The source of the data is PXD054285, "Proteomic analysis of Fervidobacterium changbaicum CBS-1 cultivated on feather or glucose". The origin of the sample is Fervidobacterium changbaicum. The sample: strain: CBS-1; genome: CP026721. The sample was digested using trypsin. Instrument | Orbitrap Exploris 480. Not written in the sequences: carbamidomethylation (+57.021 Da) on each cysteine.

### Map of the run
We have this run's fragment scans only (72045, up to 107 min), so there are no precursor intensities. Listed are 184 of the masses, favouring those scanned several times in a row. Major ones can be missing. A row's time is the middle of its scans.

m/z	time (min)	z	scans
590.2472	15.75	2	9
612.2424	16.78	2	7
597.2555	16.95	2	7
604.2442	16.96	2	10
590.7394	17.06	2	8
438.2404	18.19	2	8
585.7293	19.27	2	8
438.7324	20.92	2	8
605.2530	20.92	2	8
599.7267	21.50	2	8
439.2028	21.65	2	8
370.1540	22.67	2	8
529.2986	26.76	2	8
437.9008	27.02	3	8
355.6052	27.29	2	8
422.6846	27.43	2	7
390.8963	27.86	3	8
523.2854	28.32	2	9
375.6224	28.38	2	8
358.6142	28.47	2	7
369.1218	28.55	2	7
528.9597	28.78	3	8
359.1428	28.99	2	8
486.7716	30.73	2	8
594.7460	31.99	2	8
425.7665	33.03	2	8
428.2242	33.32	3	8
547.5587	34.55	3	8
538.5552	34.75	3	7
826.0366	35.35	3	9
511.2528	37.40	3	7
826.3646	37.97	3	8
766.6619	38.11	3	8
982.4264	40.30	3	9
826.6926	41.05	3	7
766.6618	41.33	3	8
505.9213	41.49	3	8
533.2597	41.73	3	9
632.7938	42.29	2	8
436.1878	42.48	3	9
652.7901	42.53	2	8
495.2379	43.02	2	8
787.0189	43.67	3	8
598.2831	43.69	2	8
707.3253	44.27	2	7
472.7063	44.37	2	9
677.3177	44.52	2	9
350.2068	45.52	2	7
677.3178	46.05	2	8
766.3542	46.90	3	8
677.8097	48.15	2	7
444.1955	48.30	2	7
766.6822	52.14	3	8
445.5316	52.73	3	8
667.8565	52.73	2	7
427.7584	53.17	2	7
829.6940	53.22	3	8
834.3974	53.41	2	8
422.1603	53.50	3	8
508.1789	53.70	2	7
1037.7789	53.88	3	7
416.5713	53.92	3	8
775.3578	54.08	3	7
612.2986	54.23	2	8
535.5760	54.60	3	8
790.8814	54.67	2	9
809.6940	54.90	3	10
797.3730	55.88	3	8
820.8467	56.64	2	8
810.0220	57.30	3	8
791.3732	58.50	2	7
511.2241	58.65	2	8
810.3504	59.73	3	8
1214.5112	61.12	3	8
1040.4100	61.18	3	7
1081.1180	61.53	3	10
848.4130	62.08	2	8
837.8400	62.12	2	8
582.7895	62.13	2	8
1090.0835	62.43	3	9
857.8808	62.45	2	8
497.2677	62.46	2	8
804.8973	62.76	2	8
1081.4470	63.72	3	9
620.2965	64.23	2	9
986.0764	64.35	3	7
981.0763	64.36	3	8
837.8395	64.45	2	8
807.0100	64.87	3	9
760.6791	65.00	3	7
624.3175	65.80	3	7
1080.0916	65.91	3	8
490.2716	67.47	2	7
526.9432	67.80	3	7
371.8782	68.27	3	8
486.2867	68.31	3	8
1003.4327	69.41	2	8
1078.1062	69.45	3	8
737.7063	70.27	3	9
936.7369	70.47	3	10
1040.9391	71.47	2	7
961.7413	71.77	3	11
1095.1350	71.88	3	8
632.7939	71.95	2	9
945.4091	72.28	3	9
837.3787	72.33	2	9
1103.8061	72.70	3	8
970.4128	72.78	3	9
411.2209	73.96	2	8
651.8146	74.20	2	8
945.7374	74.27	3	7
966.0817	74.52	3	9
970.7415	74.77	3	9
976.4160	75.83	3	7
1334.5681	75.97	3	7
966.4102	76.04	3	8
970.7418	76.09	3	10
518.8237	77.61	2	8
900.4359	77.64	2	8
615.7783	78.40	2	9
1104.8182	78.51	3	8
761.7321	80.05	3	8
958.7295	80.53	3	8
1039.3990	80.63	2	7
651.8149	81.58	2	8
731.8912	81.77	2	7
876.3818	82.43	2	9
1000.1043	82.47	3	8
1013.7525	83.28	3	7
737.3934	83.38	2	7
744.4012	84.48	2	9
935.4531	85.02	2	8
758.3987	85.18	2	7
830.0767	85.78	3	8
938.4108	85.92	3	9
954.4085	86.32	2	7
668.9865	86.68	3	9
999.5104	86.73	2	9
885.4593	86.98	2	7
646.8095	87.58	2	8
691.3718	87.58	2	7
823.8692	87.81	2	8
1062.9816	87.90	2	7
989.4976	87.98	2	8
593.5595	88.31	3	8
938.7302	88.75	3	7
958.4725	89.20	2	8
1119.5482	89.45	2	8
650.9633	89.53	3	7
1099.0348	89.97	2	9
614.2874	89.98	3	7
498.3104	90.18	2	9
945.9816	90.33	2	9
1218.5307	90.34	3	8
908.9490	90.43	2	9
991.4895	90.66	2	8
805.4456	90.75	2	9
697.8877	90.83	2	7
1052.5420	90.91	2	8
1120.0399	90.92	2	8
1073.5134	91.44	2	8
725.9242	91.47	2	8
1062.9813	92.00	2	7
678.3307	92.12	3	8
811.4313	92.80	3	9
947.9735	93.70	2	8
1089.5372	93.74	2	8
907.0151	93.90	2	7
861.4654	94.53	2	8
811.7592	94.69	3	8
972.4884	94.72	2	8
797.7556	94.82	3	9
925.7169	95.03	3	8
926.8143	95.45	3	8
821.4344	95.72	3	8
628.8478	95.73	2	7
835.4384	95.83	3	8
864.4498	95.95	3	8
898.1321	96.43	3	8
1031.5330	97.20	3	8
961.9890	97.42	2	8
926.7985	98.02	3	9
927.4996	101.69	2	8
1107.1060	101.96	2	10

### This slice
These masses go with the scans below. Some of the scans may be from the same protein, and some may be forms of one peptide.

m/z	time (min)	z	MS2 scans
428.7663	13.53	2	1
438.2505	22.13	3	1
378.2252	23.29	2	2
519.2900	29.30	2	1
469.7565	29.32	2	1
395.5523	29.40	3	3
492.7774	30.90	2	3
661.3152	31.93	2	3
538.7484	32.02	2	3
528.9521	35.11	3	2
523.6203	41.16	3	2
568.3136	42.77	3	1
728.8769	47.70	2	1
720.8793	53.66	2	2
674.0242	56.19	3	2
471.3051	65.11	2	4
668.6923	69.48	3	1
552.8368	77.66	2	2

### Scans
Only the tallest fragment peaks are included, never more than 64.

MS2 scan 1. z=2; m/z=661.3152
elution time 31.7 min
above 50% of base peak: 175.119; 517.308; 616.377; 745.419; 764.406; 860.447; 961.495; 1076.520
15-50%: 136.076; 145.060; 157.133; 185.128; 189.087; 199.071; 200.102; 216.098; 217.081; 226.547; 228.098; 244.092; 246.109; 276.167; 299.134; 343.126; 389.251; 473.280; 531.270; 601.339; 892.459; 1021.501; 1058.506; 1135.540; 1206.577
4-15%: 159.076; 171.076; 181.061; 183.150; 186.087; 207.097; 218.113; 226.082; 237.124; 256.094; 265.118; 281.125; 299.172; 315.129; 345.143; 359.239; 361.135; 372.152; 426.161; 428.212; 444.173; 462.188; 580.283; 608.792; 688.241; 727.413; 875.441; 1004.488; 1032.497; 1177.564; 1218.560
Peak identities: 145.060 b_2; 159.076 internal-GT; 175.119 y_1; 189.087 internal-TD-CO; 199.071 internal-TD-H2O; 217.081 internal-TD; 218.113 a_3; 228.098 b_3-H2O; 246.109 b_3; 276.167 y_2; 343.126 b_4-H2O; 361.135 b_4; 389.251 y_3; 444.173 b_5-H2O; 517.308 y_4; 580.283 y_10-H2O++; 608.792 y_11-H2O++; 616.377 y_5; 688.241 b_7-H2O; 727.413 y_6-H2O; 745.419 y_6; 860.447 y_7; 961.495 y_8; 1058.506 y_9-H2O; 1076.520 y_9; 1177.564 y_10
Putative IDs: {"SGTDTDEVQLTR": "secure"}
Likely also present: IANEQYQNAIR, 2+, precursor 660.34. Ions: 185.128 b_2; 299.172 b_3; 359.239 y_3; 428.212 b_4; 473.280 y_4; 601.339 y_5; 764.406 y_6; 892.459 y_7; 1021.501 y_8; 1135.540 y_9; 1206.577 y_10

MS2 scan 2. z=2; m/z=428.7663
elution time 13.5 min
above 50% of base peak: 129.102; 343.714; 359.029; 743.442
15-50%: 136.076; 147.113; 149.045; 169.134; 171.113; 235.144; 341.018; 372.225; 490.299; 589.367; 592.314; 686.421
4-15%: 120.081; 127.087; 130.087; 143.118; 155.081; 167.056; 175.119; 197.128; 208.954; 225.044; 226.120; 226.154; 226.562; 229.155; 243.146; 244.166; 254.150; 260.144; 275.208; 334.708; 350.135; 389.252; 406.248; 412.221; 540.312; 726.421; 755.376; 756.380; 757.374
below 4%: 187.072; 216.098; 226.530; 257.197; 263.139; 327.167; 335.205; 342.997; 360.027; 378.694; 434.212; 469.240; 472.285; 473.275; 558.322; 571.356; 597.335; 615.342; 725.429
Peak identities: 127.087 internal-GP-CO; 129.102 y_1-H2O; 130.087 y_1-NH3; 143.118 a_2; 147.113 y_1; 155.081 internal-GP; 169.134 internal-PV-CO; 171.113 b_2; 197.128 internal-PV; 216.098 internal-TN; 243.146 internal-NK; 254.150 internal-GPV; 257.197 y_2-H2O; 275.208 y_2; 334.708 y_6-H2O++; 335.205 y_6-NH3++; 343.714 y_6++; 372.225 y_7++; 389.252 y_3; 412.221 internal-PVTN; 472.285 y_4-H2O; 473.275 y_4-NH3; 490.299 y_4; 540.312 internal-PVTNK; 571.356 y_5-H2O; 589.367 y_5; 686.421 y_6; 725.429 y_7-H2O; 726.421 y_7-NH3; 743.442 y_7
Putative IDs: {"IGPVTNKK": "secure"}

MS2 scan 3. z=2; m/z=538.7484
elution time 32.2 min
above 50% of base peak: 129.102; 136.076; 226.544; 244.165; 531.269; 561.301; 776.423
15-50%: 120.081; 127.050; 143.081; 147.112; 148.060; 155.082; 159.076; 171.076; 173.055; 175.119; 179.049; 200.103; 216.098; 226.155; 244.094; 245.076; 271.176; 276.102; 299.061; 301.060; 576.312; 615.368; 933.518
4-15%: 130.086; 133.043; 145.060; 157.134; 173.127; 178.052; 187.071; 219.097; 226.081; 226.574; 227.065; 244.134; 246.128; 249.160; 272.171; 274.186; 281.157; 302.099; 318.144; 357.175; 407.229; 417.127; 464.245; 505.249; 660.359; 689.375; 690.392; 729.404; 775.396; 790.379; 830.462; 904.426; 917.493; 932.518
Peak identities: 129.102 y_1-H2O; 130.086 y_1-NH3; 136.076 imm(Y); 145.060 a_2; 147.112 y_1; 173.055 b_2; 226.155 y_2-H2O; 244.165 y_2; 281.157 y_5++; 302.099 b_3; 318.144 internal-PGY; 407.229 y_3; 417.127 b_4; 464.245 y_4; 561.301 y_5; 660.359 y_6; 775.396 y_7; 904.426 y_8
Putative IDs: {"GDEDVPGYPK": "secure"}

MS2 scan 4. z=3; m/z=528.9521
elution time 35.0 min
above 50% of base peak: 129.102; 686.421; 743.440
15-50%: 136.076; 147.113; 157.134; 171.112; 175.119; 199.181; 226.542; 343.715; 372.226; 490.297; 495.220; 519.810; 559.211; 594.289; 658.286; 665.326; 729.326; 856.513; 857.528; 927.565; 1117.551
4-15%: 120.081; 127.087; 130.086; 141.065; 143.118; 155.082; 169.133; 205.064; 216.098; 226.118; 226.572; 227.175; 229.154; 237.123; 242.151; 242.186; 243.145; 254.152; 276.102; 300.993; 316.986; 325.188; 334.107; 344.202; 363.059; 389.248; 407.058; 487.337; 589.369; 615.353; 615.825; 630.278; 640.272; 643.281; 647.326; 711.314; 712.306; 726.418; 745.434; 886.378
Compared with scan 2, the neutral mass is about 728.32 Da heavier. Shared peaks include scan 2's y_1, y_3, y_4, y_5, y_6, y_6++, y_7 and y_7++.
Peak identities: 127.087 internal-GP-CO; 129.102 y_1-H2O; 130.086 y_1-NH3; 141.065 b_2-CH4SO; 143.118 internal-AV-CO; 147.113 y_1; 155.082 internal-GP; 171.112 internal-AV; 205.064 b_2; 216.098 internal-TN; 226.118 internal-GPA; 242.151 internal-AVA; 243.145 internal-NK; 254.152 internal-GPV; 325.188 internal-GPAV; 334.107 b_3; 343.715 y_6++; 372.226 y_7++; 389.248 y_3; 490.297 y_4; 495.220 b_6-CH4SO; 559.211 b_6; 589.369 y_5; 594.289 b_7-CH4SO; 640.272 b_7-H2O; 658.286 b_7; 665.326 b_8-CH4SO; 686.421 y_6; 711.314 b_8-H2O; 726.418 y_7-NH3; 729.326 b_8; 743.440 y_7; 856.513 y_8; 927.565 y_9
Putative IDs: {"M[Oxidation]GEGPAVAIGPVTNKK": "secure"}

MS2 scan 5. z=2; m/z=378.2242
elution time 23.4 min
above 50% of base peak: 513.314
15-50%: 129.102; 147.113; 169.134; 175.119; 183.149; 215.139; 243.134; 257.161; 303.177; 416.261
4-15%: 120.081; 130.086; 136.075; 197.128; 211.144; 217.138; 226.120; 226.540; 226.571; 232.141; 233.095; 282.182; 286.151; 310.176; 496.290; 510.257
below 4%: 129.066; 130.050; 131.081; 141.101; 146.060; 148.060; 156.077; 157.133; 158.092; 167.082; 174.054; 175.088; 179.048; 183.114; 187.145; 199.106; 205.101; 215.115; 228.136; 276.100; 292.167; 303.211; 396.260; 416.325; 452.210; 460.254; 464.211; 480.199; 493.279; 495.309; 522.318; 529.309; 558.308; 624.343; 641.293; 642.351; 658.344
Peak identities: 129.066 internal-AG; 158.092 y_1-NH3; 175.119 y_1; 183.149 internal-PI-CO; 211.144 internal-PI; 215.115 y_2-NH3; 215.139 a_2; 232.141 y_2; 243.134 b_2; 257.161 y_5++; 282.182 internal-PIA; 286.151 y_3-NH3; 303.177 y_3; 416.261 y_4; 496.290 y_5-NH3; 513.314 y_5; 624.343 y_6-H2O; 642.351 y_6
Putative IDs: {"IEPIAGR": "secure"}

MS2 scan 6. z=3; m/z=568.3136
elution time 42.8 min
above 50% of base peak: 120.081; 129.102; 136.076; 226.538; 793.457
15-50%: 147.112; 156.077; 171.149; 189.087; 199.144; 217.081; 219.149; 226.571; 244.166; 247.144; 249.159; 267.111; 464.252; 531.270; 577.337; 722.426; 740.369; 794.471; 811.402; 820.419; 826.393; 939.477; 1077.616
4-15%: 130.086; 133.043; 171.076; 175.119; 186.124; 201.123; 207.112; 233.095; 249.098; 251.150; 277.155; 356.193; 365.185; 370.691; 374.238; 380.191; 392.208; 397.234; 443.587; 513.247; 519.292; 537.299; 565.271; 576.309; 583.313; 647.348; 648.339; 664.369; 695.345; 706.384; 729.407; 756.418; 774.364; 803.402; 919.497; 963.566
Peak identities: 120.081 imm(F); 129.102 y_1-H2O; 130.086 y_1-NH3; 136.076 imm(Y); 147.112 y_1; 219.149 a_2; 247.144 b_2; 356.193 internal-NAVA; 370.691 b_6++; 374.238 y_3; 380.191 internal-EHI; 397.234 y_7++; 513.247 b_4; 519.292 y_4-H2O; 537.299 y_4; 664.369 y_12++; 722.426 y_6; 740.369 b_6; 793.457 y_7; 811.402 b_7; 963.566 y_9; 1077.616 y_10
Putative IDs: {"FVEHINAVAGKYNIK": "secure"}
Likely also present: TDVNELVM[Oxidation]AK, 2+, precursor 568.29. Ions: 217.081 b_2; 365.185 y_3; 464.252 y_4; 577.337 y_5; 706.384 y_6; 820.419 y_7; 919.497 y_8

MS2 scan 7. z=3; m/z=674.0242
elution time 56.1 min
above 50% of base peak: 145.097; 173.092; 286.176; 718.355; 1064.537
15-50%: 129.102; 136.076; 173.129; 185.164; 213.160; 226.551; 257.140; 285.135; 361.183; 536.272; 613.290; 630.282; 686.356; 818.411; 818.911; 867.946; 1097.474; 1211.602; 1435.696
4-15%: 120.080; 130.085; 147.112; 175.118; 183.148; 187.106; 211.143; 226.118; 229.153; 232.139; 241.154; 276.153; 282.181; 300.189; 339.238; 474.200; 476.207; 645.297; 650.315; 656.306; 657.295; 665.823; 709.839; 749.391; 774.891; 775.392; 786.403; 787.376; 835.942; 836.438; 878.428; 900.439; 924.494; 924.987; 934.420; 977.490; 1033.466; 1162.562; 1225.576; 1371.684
Peak identities: 129.102 y_1-H2O; 130.085 y_1-NH3; 136.076 imm(Y); 145.097 a_2; 147.112 y_1; 173.092 b_2; 183.148 internal-IP-CO; 185.164 internal-LV-CO; 187.106 internal-VS; 211.143 internal-IP; 213.160 internal-LV; 276.153 y_2; 282.181 internal-LVS-H2O; 286.176 b_3; 300.189 internal-LVS; 339.238 internal-PLK; 536.272 y_4; 613.290 y_9++; 650.315 y_5; 686.356 y_11-CH4SO++; 709.839 y_11-NH3++; 718.355 y_11++; 774.891 y_12++; 775.392 y_12++ 13C; 787.376 y_6; 818.411 y_13++; 818.911 y_13++ 13C; 835.942 y_14-CH4SO++; 836.438 y_14-CH4SO++ 13C; 867.946 y_14++; 924.494 y_15++; 934.420 y_7; 1033.466 y_8-CH4SO; 1097.474 y_8; 1225.576 y_9; 1435.696 y_11
Putative IDs: {"TALVSIPLKYM[Oxidation]HNPYEK": "secure"}

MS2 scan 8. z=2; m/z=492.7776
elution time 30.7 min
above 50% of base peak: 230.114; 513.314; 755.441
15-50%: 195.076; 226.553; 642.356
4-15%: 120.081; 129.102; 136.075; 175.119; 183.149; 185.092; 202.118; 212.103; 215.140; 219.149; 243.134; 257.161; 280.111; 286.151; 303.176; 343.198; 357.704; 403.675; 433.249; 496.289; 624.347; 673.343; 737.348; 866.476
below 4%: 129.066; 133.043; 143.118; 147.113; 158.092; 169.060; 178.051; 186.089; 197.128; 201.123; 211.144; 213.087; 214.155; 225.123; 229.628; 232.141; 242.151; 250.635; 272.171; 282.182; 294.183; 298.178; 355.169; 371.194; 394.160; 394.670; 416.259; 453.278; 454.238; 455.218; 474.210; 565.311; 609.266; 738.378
Compared with scan 5, the neutral mass is about 229.11 Da heavier. The peaks in common include scan 5's y_1, y_2, y_3, y_4, y_5, y_5++ and y_6.
Peak identities: 129.066 internal-AG; 158.092 y_1-NH3; 175.119 y_1; 183.149 internal-PI-CO; 202.118 a_2; 211.144 internal-PI; 212.103 b_2-H2O; 213.087 b_2-NH3; 214.155 internal-QI-CO; 215.140 internal-IE-CO; 225.123 internal-IE-H2O; 230.114 b_2; 232.141 y_2; 242.151 internal-QI; 243.134 internal-IE; 257.161 y_5++; 282.182 internal-PIA; 286.151 y_3-NH3; 303.176 y_3; 343.198 b_3; 371.194 internal-QIE; 416.259 y_4; 433.249 y_8-H2O++; 455.218 b_4-NH3; 496.289 y_5-NH3; 513.314 y_5; 624.347 y_6-H2O; 642.356 y_6; 755.441 y_7; 866.476 y_8-NH3
Putative IDs: {"TQIEPIAGR": "secure"}

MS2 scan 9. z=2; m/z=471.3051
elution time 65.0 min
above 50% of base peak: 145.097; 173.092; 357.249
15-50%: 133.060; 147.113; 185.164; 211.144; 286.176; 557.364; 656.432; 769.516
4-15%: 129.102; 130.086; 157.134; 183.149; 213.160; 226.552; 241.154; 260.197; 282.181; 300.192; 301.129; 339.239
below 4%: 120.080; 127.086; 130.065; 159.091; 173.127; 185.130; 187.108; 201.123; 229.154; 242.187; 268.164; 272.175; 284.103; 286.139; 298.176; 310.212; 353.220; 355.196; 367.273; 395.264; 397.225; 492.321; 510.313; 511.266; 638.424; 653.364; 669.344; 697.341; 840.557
Compared with scan 7, this peptide measures about 1078.46 Da lighter. The peaks in common include that scan's b_2, b_3 and y_1. Moved by the same mass: that scan's y_11 to 357.249 (y_3 here).
Peak identities: 129.102 y_1-H2O; 130.086 y_1-NH3; 145.097 a_2; 147.113 y_1; 157.134 internal-AL-CO; 173.092 b_2; 173.127 internal-SI-CO; 183.149 internal-IP-CO; 185.130 internal-AL; 185.164 internal-LV-CO; 187.108 internal-VS; 201.123 internal-SI; 211.144 internal-IP; 213.160 internal-LV; 242.187 y_2-H2O; 260.197 y_2; 268.164 b_3-H2O; 282.181 internal-LVS-H2O; 286.176 b_3; 298.176 internal-SIP; 300.192 internal-LVS; 339.239 y_3-H2O; 357.249 y_3; 557.364 y_5; 638.424 y_6-H2O; 656.432 y_6; 769.516 y_7; 840.557 y_8
Putative IDs: {"TALVSIPLK": "secure"}

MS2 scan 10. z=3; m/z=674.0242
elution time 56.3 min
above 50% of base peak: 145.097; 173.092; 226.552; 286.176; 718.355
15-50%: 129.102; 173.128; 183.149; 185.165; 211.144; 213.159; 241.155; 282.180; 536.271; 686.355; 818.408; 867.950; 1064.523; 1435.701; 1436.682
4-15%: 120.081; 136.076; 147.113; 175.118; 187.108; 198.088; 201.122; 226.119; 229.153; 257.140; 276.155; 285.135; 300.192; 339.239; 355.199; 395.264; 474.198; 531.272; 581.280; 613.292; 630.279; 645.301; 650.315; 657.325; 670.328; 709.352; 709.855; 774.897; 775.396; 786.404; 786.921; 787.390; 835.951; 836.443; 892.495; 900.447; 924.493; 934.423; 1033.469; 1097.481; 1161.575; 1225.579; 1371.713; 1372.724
Same precursor as scan 7 and at about the same time. Recurring here: scan 7's y_9, y_9++, y_11, y_11++, y_12++, y_13++, y_14++ and y_15++.
Peak identities: 129.102 y_1-H2O; 136.076 imm(Y); 145.097 a_2; 147.113 y_1; 173.092 b_2; 173.128 internal-SI-CO; 183.149 internal-IP-CO; 185.165 internal-LV-CO; 187.108 internal-VS; 201.122 internal-SI; 211.144 internal-IP; 213.159 internal-LV; 276.155 y_2; 282.180 internal-LVS-H2O; 286.176 b_3; 300.192 internal-LVS; 339.239 internal-PLK; 536.271 y_4; 613.292 y_9++; 650.315 y_5; 686.355 y_11-CH4SO++; 709.352 y_11-H2O++; 709.855 y_11-H2O++ 13C; 718.355 y_11++; 774.897 y_12++; 775.396 y_12++ 13C; 818.408 y_13++; 835.951 y_14-CH4SO++; 867.950 y_14++; 892.495 y_15-CH4SO++; 924.493 y_15++; 934.423 y_7; 1033.469 y_8-CH4SO; 1097.481 y_8; 1161.575 y_9-CH4SO; 1225.579 y_9; 1371.713 y_11-CH4SO; 1372.724 y_11-CH4SO 13C; 1435.701 y_11
Putative IDs: {"TALVSIPLKYM[Oxidation]HNPYEK": "secure"}

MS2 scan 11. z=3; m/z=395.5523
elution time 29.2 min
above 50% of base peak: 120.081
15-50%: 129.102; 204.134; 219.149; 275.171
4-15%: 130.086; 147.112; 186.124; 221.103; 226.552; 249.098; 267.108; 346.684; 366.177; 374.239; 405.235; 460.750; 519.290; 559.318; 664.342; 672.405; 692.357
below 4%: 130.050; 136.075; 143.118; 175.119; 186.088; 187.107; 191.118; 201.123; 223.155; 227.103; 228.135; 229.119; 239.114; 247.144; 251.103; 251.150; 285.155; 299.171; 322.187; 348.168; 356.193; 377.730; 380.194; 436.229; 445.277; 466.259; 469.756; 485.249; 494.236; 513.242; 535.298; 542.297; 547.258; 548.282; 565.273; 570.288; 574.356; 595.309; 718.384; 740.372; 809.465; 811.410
Relative to scan 6, the neutral mass is about 518.28 Da lighter. Recurring here: scan 6's b_2, b_4, b_6, b_7 and y_1. Moved by the same mass, divided by the ion's charge: that scan's y_7 to 275.171 (y_3 here), y_9 to 445.277 (y_5 here), y_10 to 559.318 (y_6 here), y_12++ to 405.235 (y_8++ here).
Peak identities: 120.081 imm(F); 129.102 y_1-H2O; 130.086 y_1-NH3; 147.112 y_1; 186.088 internal-NA; 186.124 y_2-H2O; 187.107 y_2-NH3; 201.123 internal-VE-CO; 204.134 y_2; 219.149 a_2; 223.155 internal-HI-CO; 228.135 internal-IN; 229.119 internal-VE; 239.114 internal-EH-CO; 247.144 b_2; 249.098 internal-EH-H2O; 251.150 internal-HI; 267.108 internal-EH; 275.171 y_3; 285.155 internal-NAV; 299.171 internal-INA; 348.168 internal-VEH-H2O; 356.193 internal-NAVA; 366.177 internal-VEH; 374.239 y_4; 380.194 internal-EHI; 405.235 y_8++; 436.229 internal-HINA; 445.277 y_5; 460.750 y_9-H2O++; 469.756 y_9++; 485.249 a_4; 494.236 internal-EHIN; 513.242 b_4; 519.290 y_10++; 542.297 y_6-NH3; 559.318 y_6; 672.405 y_7; 740.372 b_6; 809.465 y_8; 811.410 b_7
Putative IDs: {"FVEHINAVAGK": "secure"}

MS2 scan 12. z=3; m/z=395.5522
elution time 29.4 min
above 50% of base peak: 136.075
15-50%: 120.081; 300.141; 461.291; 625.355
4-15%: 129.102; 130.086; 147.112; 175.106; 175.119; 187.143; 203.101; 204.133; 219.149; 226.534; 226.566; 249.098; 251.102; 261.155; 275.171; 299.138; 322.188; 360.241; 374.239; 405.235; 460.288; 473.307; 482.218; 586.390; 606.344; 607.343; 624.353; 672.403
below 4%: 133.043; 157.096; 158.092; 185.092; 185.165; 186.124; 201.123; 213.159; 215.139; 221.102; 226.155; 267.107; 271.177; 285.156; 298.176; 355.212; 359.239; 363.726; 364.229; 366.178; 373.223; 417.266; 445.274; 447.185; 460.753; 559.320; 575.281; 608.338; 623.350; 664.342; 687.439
Same precursor as scan 11 and at about the same time. Shared peaks include scan 11's y_1, y_2, y_3, y_4, y_5, y_6, y_7 and y_8++.
Peak identities: 120.081 imm(F); 129.102 y_1-H2O; 130.086 y_1-NH3; 147.112 y_1; 186.124 y_2-H2O; 204.133 y_2; 219.149 a_2; 275.171 y_3; 285.156 internal-NAV; 366.178 internal-VEH; 374.239 y_4; 405.235 y_8++; 445.274 y_5; 460.753 y_9-H2O++; 559.320 y_6; 672.403 y_7
Putative IDs: {"FVEHINAVAGK": "secure"}

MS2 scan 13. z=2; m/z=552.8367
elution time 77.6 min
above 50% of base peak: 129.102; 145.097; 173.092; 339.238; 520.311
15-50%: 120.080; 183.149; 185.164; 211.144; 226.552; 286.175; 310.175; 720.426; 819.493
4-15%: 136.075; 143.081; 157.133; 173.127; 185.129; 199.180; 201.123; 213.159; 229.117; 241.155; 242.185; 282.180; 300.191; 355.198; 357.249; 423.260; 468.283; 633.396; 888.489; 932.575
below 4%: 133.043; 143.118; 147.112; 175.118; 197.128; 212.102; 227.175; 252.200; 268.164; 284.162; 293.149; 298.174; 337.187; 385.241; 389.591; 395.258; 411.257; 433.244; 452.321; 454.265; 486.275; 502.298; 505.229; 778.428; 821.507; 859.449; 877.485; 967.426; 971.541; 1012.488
Against scan 9, the neutral mass is about 163.06 Da heavier. Shared peaks include scan 9's b_2 and b_3. Shifted by that mass: that scan's y_1 to 310.175 (y_2 here), y_2 to 423.260 (y_3 here), y_3 to 520.311 (y_4 here), y_5 to 720.426 (y_6 here), y_6 to 819.493 (y_7 here).
Peak identities: 136.075 imm(Y); 145.097 a_2; 157.133 internal-AL-CO; 173.092 b_2; 173.127 internal-SI-CO; 183.149 internal-IP-CO; 185.129 internal-AL; 185.164 internal-LV-CO; 201.123 internal-SI; 211.144 internal-IP; 213.159 internal-LV; 242.185 internal-LK; 268.164 b_3-H2O; 282.180 internal-LVS-H2O; 286.175 b_3; 293.149 y_2-NH3; 298.174 internal-SIP; 300.191 internal-LVS; 310.175 y_2; 339.238 internal-PLK; 357.249 a_4; 385.241 b_4; 411.257 internal-SIPL; 423.260 y_3; 452.321 internal-IPLK; 454.265 b_5-H2O; 502.298 y_4-H2O; 520.311 y_4; 633.396 y_5; 720.426 y_6; 819.493 y_7; 932.575 y_8
Putative IDs: {"TALVSIPLKY": "secure"}

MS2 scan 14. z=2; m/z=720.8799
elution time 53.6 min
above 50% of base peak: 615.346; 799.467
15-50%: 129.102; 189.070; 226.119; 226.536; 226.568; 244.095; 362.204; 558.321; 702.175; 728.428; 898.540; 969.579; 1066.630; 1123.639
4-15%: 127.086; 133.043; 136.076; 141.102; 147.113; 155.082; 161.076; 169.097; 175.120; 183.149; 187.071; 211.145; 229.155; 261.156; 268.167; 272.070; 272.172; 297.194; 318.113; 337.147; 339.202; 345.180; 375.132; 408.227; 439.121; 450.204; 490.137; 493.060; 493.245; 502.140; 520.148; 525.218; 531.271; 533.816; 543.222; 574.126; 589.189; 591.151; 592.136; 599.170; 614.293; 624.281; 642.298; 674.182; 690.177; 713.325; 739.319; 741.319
Peak identities: 127.086 internal-GP-CO; 129.102 y_1-H2O; 141.102 internal-PA-CO; 147.113 y_1; 155.082 internal-GP; 161.076 a_2; 169.097 internal-PA; 187.071 internal-GE; 189.070 b_2; 226.119 internal-GPA; 244.095 internal-GEG; 261.156 y_2; 268.167 internal-PAV; 318.113 b_3; 339.202 internal-PAVA; 345.180 y_3-NH3; 362.204 y_3; 375.132 b_4; 525.218 b_6-H2O; 533.816 y_11++; 543.222 b_6; 558.321 y_5; 614.293 a_7; 615.346 y_6; 624.281 b_7-H2O; 642.298 b_7; 713.325 b_8; 728.428 y_7; 799.467 y_8; 898.540 y_9; 969.579 y_10; 1066.630 y_11; 1123.639 y_12
Putative IDs: {"MGEGPAVAIGPVTNK": "secure"}

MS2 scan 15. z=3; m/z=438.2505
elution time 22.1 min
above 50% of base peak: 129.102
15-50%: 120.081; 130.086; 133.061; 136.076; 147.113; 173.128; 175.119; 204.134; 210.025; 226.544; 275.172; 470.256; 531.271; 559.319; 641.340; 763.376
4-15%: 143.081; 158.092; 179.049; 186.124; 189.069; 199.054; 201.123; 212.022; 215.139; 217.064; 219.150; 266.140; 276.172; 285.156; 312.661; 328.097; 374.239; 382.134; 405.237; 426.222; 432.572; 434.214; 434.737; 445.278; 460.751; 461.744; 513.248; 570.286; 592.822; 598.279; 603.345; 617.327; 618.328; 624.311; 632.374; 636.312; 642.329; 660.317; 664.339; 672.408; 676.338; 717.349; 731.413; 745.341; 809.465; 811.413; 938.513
Relative to scan 11, the neutral mass is about 128.09 Da heavier. Recurring here: that scan's y_2, y_3, y_4, y_5, y_6, y_7, y_8 and y_8++. Moved by the same mass: that scan's b_4 to 641.340 (b_5 here).
Peak identities: 120.081 imm(F); 129.102 y_1-H2O; 130.086 y_1-NH3; 147.113 y_1; 186.124 y_2-H2O; 204.134 y_2; 275.172 y_3; 276.172 b_2; 285.156 internal-NAV; 312.661 b_5-NH3++; 374.239 y_4; 405.237 y_8++; 426.222 b_7-NH3++; 432.572 prec-NH3+++; 434.737 b_7++; 445.278 y_5; 460.751 y_9-H2O++; 461.744 b_8-NH3++; 470.256 b_8++; 513.248 internal-FVEH; 559.319 y_6; 592.822 y_11++; 624.311 b_5-NH3; 641.340 b_5; 672.408 y_7; 809.465 y_8; 938.513 y_9
Putative IDs: {"KFVEHINAVAGK": "secure"}

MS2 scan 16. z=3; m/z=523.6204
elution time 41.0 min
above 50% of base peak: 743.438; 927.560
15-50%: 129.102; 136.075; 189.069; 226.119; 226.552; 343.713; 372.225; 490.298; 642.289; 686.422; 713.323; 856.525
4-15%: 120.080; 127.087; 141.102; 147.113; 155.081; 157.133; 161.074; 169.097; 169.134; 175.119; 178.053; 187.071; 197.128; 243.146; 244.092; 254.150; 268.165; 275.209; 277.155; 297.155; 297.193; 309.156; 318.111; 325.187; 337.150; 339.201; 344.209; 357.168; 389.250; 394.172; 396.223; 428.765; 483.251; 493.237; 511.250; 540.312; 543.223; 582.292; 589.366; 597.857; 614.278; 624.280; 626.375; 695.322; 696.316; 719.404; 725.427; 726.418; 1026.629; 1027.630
Against scan 4, the neutral mass is about 16.00 Da lighter. Shared peaks include scan 4's y_4, y_5, y_6, y_6++, y_7, y_7++, y_8 and y_9. Moved by the same mass: scan 4's b_2 to 189.069, b_3 to 318.111, b_6 to 543.223, b_7 to 642.289, b_8 to 713.323.
Peak identities: 127.087 internal-GP-CO; 129.102 y_1-H2O; 141.102 internal-PA-CO; 147.113 y_1; 155.081 internal-GP; 161.074 a_2; 169.097 internal-PA; 169.134 internal-PV-CO; 187.071 internal-GE; 189.069 b_2; 197.128 internal-PV; 226.119 internal-GPA; 243.146 internal-NK; 244.092 internal-GEG; 254.150 internal-GPV; 268.165 internal-PAV; 275.209 y_2; 318.111 b_3; 325.187 internal-GPAV; 339.201 internal-PAVA; 343.713 y_6++; 372.225 y_7++; 389.250 y_3; 428.765 y_8++; 490.298 y_4; 540.312 internal-PVTNK; 543.223 b_6; 589.366 y_5; 597.857 y_12++; 624.280 b_7-H2O; 626.375 y_13++; 642.289 b_7; 686.422 y_6; 695.322 b_8-H2O; 713.323 b_8; 719.404 y_15++; 725.427 y_7-H2O; 726.418 y_7-NH3; 743.438 y_7; 856.525 y_8; 927.560 y_9; 1026.629 y_10; 1027.630 y_10 13C
Putative IDs: {"MGEGPAVAIGPVTNKK": "secure"}

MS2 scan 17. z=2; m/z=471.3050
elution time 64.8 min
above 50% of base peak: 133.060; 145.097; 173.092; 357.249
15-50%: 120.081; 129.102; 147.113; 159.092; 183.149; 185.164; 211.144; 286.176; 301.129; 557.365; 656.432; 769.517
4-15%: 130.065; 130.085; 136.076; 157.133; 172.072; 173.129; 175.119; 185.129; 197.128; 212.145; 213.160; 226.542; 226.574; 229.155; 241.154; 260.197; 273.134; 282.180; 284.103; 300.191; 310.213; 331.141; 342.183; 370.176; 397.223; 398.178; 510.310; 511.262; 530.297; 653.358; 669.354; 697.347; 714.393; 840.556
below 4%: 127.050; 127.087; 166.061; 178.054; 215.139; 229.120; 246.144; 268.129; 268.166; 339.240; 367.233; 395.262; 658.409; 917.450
The same precursor as scan 9 and at about the same time. The peaks in common include scan 9's b_3, y_1, y_2, y_3, y_5, y_6, y_7 and y_8.
Peak identities: 129.102 y_1-H2O; 130.085 y_1-NH3; 145.097 a_2; 147.113 y_1; 157.133 internal-AL-CO; 173.092 b_2; 183.149 internal-IP-CO; 185.129 internal-AL; 185.164 internal-LV-CO; 211.144 internal-IP; 212.145 internal-IP 13C; 213.160 internal-LV; 260.197 y_2; 268.166 b_3-H2O; 282.180 internal-LVS-H2O; 286.176 b_3; 300.191 internal-LVS; 339.240 y_3-H2O; 357.249 y_3; 367.233 b_4-H2O; 557.365 y_5; 656.432 y_6; 769.517 y_7; 840.556 y_8
Putative IDs: {"TALVSIPLK": "secure"}

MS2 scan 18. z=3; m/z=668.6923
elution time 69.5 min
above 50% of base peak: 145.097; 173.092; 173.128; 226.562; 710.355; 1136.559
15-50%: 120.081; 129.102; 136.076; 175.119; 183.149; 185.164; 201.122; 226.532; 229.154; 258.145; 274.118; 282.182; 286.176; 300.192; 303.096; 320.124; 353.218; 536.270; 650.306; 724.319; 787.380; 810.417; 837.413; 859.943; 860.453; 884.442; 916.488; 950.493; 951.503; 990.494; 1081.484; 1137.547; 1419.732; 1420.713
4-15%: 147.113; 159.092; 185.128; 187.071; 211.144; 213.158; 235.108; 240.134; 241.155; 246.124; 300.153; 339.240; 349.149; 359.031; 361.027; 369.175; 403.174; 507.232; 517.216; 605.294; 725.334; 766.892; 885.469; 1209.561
Against scan 7, this peptide measures about 16.00 Da lighter. The peaks in common include scan 7's b_2, b_3, y_1, y_4, y_5 and y_6. Shifted by that mass, divided by the ion's charge: that scan's y_8 to 1081.484, y_9 to 1209.561, y_9++ to 605.294, y_11++ to 710.355, y_12++ to 766.892.
Peak identities: 129.102 y_1-H2O; 136.076 imm(Y); 145.097 a_2; 147.113 y_1; 173.092 b_2; 258.145 y_2-H2O; 282.182 internal-LVS-H2O; 286.176 b_3; 300.192 internal-LVS; 339.240 internal-PLK; 536.270 y_4; 605.294 y_9++; 650.306 y_5; 710.355 y_11++; 766.892 y_12++; 787.380 y_6; 810.417 y_13++; 859.943 y_14++; 916.488 y_15++; 1081.484 y_8; 1209.561 y_9; 1419.732 y_11
Putative IDs: {"TALVSIPLKYMHNPYEK": "secure"}
Likely also present: TVGELIGSEFER, 2+, precursor 668.84. Ions: 175.119 y_1; 201.122 b_2; 724.319 y_6; 837.413 y_7; 950.493 y_8; 1136.559 y_10

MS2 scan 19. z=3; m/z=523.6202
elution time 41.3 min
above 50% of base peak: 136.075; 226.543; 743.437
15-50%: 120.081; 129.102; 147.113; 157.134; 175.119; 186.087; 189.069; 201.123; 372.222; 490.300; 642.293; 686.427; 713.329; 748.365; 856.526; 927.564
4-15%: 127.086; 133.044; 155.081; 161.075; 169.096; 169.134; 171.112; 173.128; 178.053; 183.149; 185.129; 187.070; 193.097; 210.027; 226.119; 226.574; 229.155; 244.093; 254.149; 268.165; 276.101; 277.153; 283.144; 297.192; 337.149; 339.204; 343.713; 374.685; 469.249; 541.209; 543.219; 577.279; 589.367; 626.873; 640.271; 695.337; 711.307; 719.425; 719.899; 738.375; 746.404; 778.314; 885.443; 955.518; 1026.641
Same precursor as scan 16 and at about the same time. The peaks in common include that scan's y_5, y_6, y_6++, y_7, y_7++, y_8, y_9 and y_10.
Peak identities: 129.102 y_1-H2O; 147.113 y_1; 161.075 a_2; 189.069 b_2; 226.119 internal-GPA; 244.093 internal-GEG; 254.149 internal-GPV; 268.165 internal-PAV; 339.204 internal-PAVA; 343.713 y_6++; 372.222 y_7++; 490.300 y_4; 543.219 b_6; 589.367 y_5; 642.293 b_7; 686.427 y_6; 713.329 b_8; 743.437 y_7; 856.526 y_8; 927.564 y_9; 1026.641 y_10
Putative IDs: {"MGEGPAVAIGPVTNKK": "secure"}

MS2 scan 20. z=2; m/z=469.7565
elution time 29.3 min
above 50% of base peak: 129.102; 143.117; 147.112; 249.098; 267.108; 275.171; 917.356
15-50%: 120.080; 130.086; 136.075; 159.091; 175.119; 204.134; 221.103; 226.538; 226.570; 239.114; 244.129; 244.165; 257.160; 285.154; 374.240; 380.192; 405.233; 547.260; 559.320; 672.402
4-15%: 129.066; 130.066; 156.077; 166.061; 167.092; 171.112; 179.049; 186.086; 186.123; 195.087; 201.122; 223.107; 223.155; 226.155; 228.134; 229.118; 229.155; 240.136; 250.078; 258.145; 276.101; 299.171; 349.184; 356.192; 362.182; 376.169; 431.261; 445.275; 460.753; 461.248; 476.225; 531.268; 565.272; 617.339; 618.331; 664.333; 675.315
Against scan 12, the neutral mass is about 246.14 Da lighter. Recurring here: that scan's y_1, y_2, y_3, y_4, y_5, y_6, y_7 and y_8++.
Peak identities: 129.066 internal-AG; 129.102 y_1-H2O; 130.086 y_1-NH3; 143.117 internal-AV-CO; 147.112 y_1; 171.112 internal-AV; 186.086 internal-NA; 186.123 y_2-H2O; 204.134 y_2; 228.134 internal-IN; 239.114 a_2; 249.098 b_2-H2O; 257.160 y_3-H2O; 258.145 y_3-NH3; 267.108 b_2; 275.171 y_3; 285.154 internal-NAV; 299.171 internal-INA; 356.192 internal-NAVA; 362.182 b_3-H2O; 374.240 y_4; 380.192 b_3; 405.233 y_8++; 445.275 y_5; 460.753 prec-H2O++; 476.225 b_4-H2O; 547.260 b_5-H2O; 559.320 y_6; 565.272 b_5; 664.333 b_6; 672.402 y_7
Putative IDs: {"EHINAVAGK": "secure"}

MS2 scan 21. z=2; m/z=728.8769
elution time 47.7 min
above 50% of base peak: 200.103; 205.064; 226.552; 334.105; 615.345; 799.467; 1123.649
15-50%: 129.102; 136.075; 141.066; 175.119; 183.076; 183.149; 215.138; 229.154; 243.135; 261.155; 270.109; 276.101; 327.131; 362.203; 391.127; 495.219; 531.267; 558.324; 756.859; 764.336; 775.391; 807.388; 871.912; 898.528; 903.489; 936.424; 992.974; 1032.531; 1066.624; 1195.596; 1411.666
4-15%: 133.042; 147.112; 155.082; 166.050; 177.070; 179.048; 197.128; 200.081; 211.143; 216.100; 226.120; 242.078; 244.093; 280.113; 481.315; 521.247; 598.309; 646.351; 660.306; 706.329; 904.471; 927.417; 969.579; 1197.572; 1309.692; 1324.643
Against scan 14, this peptide measures about 15.99 Da heavier. Recurring here: that scan's y_3, y_5, y_6, y_8, y_9, y_10, y_11 and y_12. Shifted by that mass: scan 14's b_2 to 205.064, b_3 to 334.105, b_4 to 391.127.
Peak identities: 129.102 y_1-H2O; 141.066 b_2-CH4SO; 147.112 y_1; 177.070 a_2; 205.064 b_2; 226.120 internal-GPA; 244.093 internal-GEG; 261.155 y_2; 270.109 b_3-CH4SO; 327.131 b_4-CH4SO; 334.105 b_3; 362.203 y_3; 391.127 b_4; 495.219 b_6-CH4SO; 558.324 y_5; 615.345 y_6; 646.351 y_14-H2O++; 799.467 y_8; 898.528 y_9; 969.579 y_10; 1066.624 y_11; 1123.649 y_12
Putative IDs: {"M[Oxidation]GEGPAVAIGPVTNK": "secure"}

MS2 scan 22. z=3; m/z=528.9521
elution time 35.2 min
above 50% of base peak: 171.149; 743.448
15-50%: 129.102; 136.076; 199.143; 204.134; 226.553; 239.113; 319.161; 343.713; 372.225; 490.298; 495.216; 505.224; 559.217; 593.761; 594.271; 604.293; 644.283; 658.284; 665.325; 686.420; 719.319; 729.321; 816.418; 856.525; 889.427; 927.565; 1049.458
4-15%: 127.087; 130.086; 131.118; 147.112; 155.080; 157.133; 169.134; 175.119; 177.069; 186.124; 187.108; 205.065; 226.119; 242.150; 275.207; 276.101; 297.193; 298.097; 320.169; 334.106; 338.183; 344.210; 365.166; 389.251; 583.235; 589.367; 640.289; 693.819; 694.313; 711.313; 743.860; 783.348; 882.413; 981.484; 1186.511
The same precursor as scan 4 and at about the same time. Recurring here: that scan's y_4, y_5, y_6, y_6++, y_7, y_7++, y_8 and y_9.
Peak identities: 129.102 y_1-H2O; 130.086 y_1-NH3; 147.112 y_1; 177.069 a_2; 205.065 b_2; 226.119 internal-GPA; 242.150 internal-AVA; 275.207 y_2; 334.106 b_3; 343.713 y_6++; 372.225 y_7++; 389.251 y_3; 490.298 y_4; 495.216 b_6-CH4SO; 559.217 b_6; 589.367 y_5; 658.284 b_7; 665.325 b_8-CH4SO; 686.420 y_6; 711.313 b_8-H2O; 729.321 b_8; 743.448 y_7; 856.525 y_8; 927.565 y_9
Putative IDs: {"M[Oxidation]GEGPAVAIGPVTNKK": "secure"}
Likely also present: VVVTHCGIDVGEDGK, 3+, precursor 528.93. Ions: 199.143 b_2; 204.134 y_2; 319.161 y_3; 505.224 y_5; 604.293 y_6; 719.319 y_7; 889.427 y_9; 981.484 b_9; 1049.458 y_10; 1186.511 y_11

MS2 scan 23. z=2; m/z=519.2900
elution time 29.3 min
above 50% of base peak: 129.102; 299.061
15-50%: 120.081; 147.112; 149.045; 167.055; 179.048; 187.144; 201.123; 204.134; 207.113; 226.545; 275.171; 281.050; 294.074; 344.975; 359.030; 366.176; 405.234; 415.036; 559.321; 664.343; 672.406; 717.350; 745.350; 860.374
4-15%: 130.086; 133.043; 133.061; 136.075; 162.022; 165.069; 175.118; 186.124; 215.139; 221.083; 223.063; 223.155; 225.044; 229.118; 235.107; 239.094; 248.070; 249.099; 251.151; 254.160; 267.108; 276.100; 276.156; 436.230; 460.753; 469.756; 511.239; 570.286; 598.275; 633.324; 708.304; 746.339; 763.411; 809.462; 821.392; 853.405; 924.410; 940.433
Against scan 20, this peptide measures about 99.07 Da heavier. Recurring here: scan 20's y_1, y_2, y_3, y_6, y_7 and y_8++. Moved by the same mass: scan 20's b_2 to 366.176 (b_3 here), b_5 to 664.343 (b_6 here), b_6 to 763.411 (b_7 here).
Peak identities: 129.102 y_1-H2O; 130.086 y_1-NH3; 147.112 y_1; 186.124 y_2-H2O; 201.123 a_2; 204.134 y_2; 229.118 b_2; 275.171 y_3; 366.176 b_3; 405.234 y_8++; 436.230 internal-HINA; 460.753 y_9-H2O++; 469.756 y_9++; 559.321 y_6; 664.343 b_6; 672.406 y_7; 763.411 b_7; 809.462 y_8
Putative IDs: {"VEHINAVAGK": "secure"}

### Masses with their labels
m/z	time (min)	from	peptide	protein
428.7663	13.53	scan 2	IGPVTNKK	M42 family peptidase (A0ABX5QRF8)
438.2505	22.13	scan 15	KFVEHINAVAGK	M42 family peptidase (A0ABX5QRF8)
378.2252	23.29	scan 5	IEPIAGR	M42 family peptidase (A0ABX5QRF8)
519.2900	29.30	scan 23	VEHINAVAGK	M42 family peptidase (A0ABX5QRF8)
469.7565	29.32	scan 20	EHINAVAGK	M42 family peptidase (A0ABX5QRF8)
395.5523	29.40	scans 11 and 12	FVEHINAVAGK	M42 family peptidase (A0ABX5QRF8)
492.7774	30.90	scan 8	TQIEPIAGR	M42 family peptidase (A0ABX5QRF8)
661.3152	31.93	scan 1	SGTDTDEVQLTR	M42 family peptidase (A0ABX5QRF8)
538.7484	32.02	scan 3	GDEDVPGYPK	M42 family peptidase (A0ABX5QRF8)
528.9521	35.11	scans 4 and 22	M[Oxidation]GEGPAVAIGPVTNKK	M42 family peptidase (A0ABX5QRF8)
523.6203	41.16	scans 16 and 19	MGEGPAVAIGPVTNKK	M42 family peptidase (A0ABX5QRF8)
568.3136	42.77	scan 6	FVEHINAVAGKYNIK	M42 family peptidase (A0ABX5QRF8)
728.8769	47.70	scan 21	M[Oxidation]GEGPAVAIGPVTNK	M42 family peptidase (A0ABX5QRF8)
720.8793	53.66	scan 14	MGEGPAVAIGPVTNK	M42 family peptidase (A0ABX5QRF8)
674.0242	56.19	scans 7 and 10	TALVSIPLKYM[Oxidation]HNPYEK	M42 family peptidase (A0ABX5QRF8)
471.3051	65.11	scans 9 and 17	TALVSIPLK	M42 family peptidase (A0ABX5QRF8)
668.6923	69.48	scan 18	TALVSIPLKYMHNPYEK	M42 family peptidase (A0ABX5QRF8)
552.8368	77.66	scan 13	TALVSIPLKY	M42 family peptidase (A0ABX5QRF8)

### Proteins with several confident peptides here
- Scans 1, 2, 3, 4, 5, 6, 7, 8, 9, 10, 11, 12, 13, 14, 15, 16, 17, 18, 19, 20, 21, 22 and 23: 15 peptides of M42 family peptidase (CBS1_04255, A0ABX5QRF8). These scans cover residues 236-245, 248-299 and 304-320 of its 359 residues.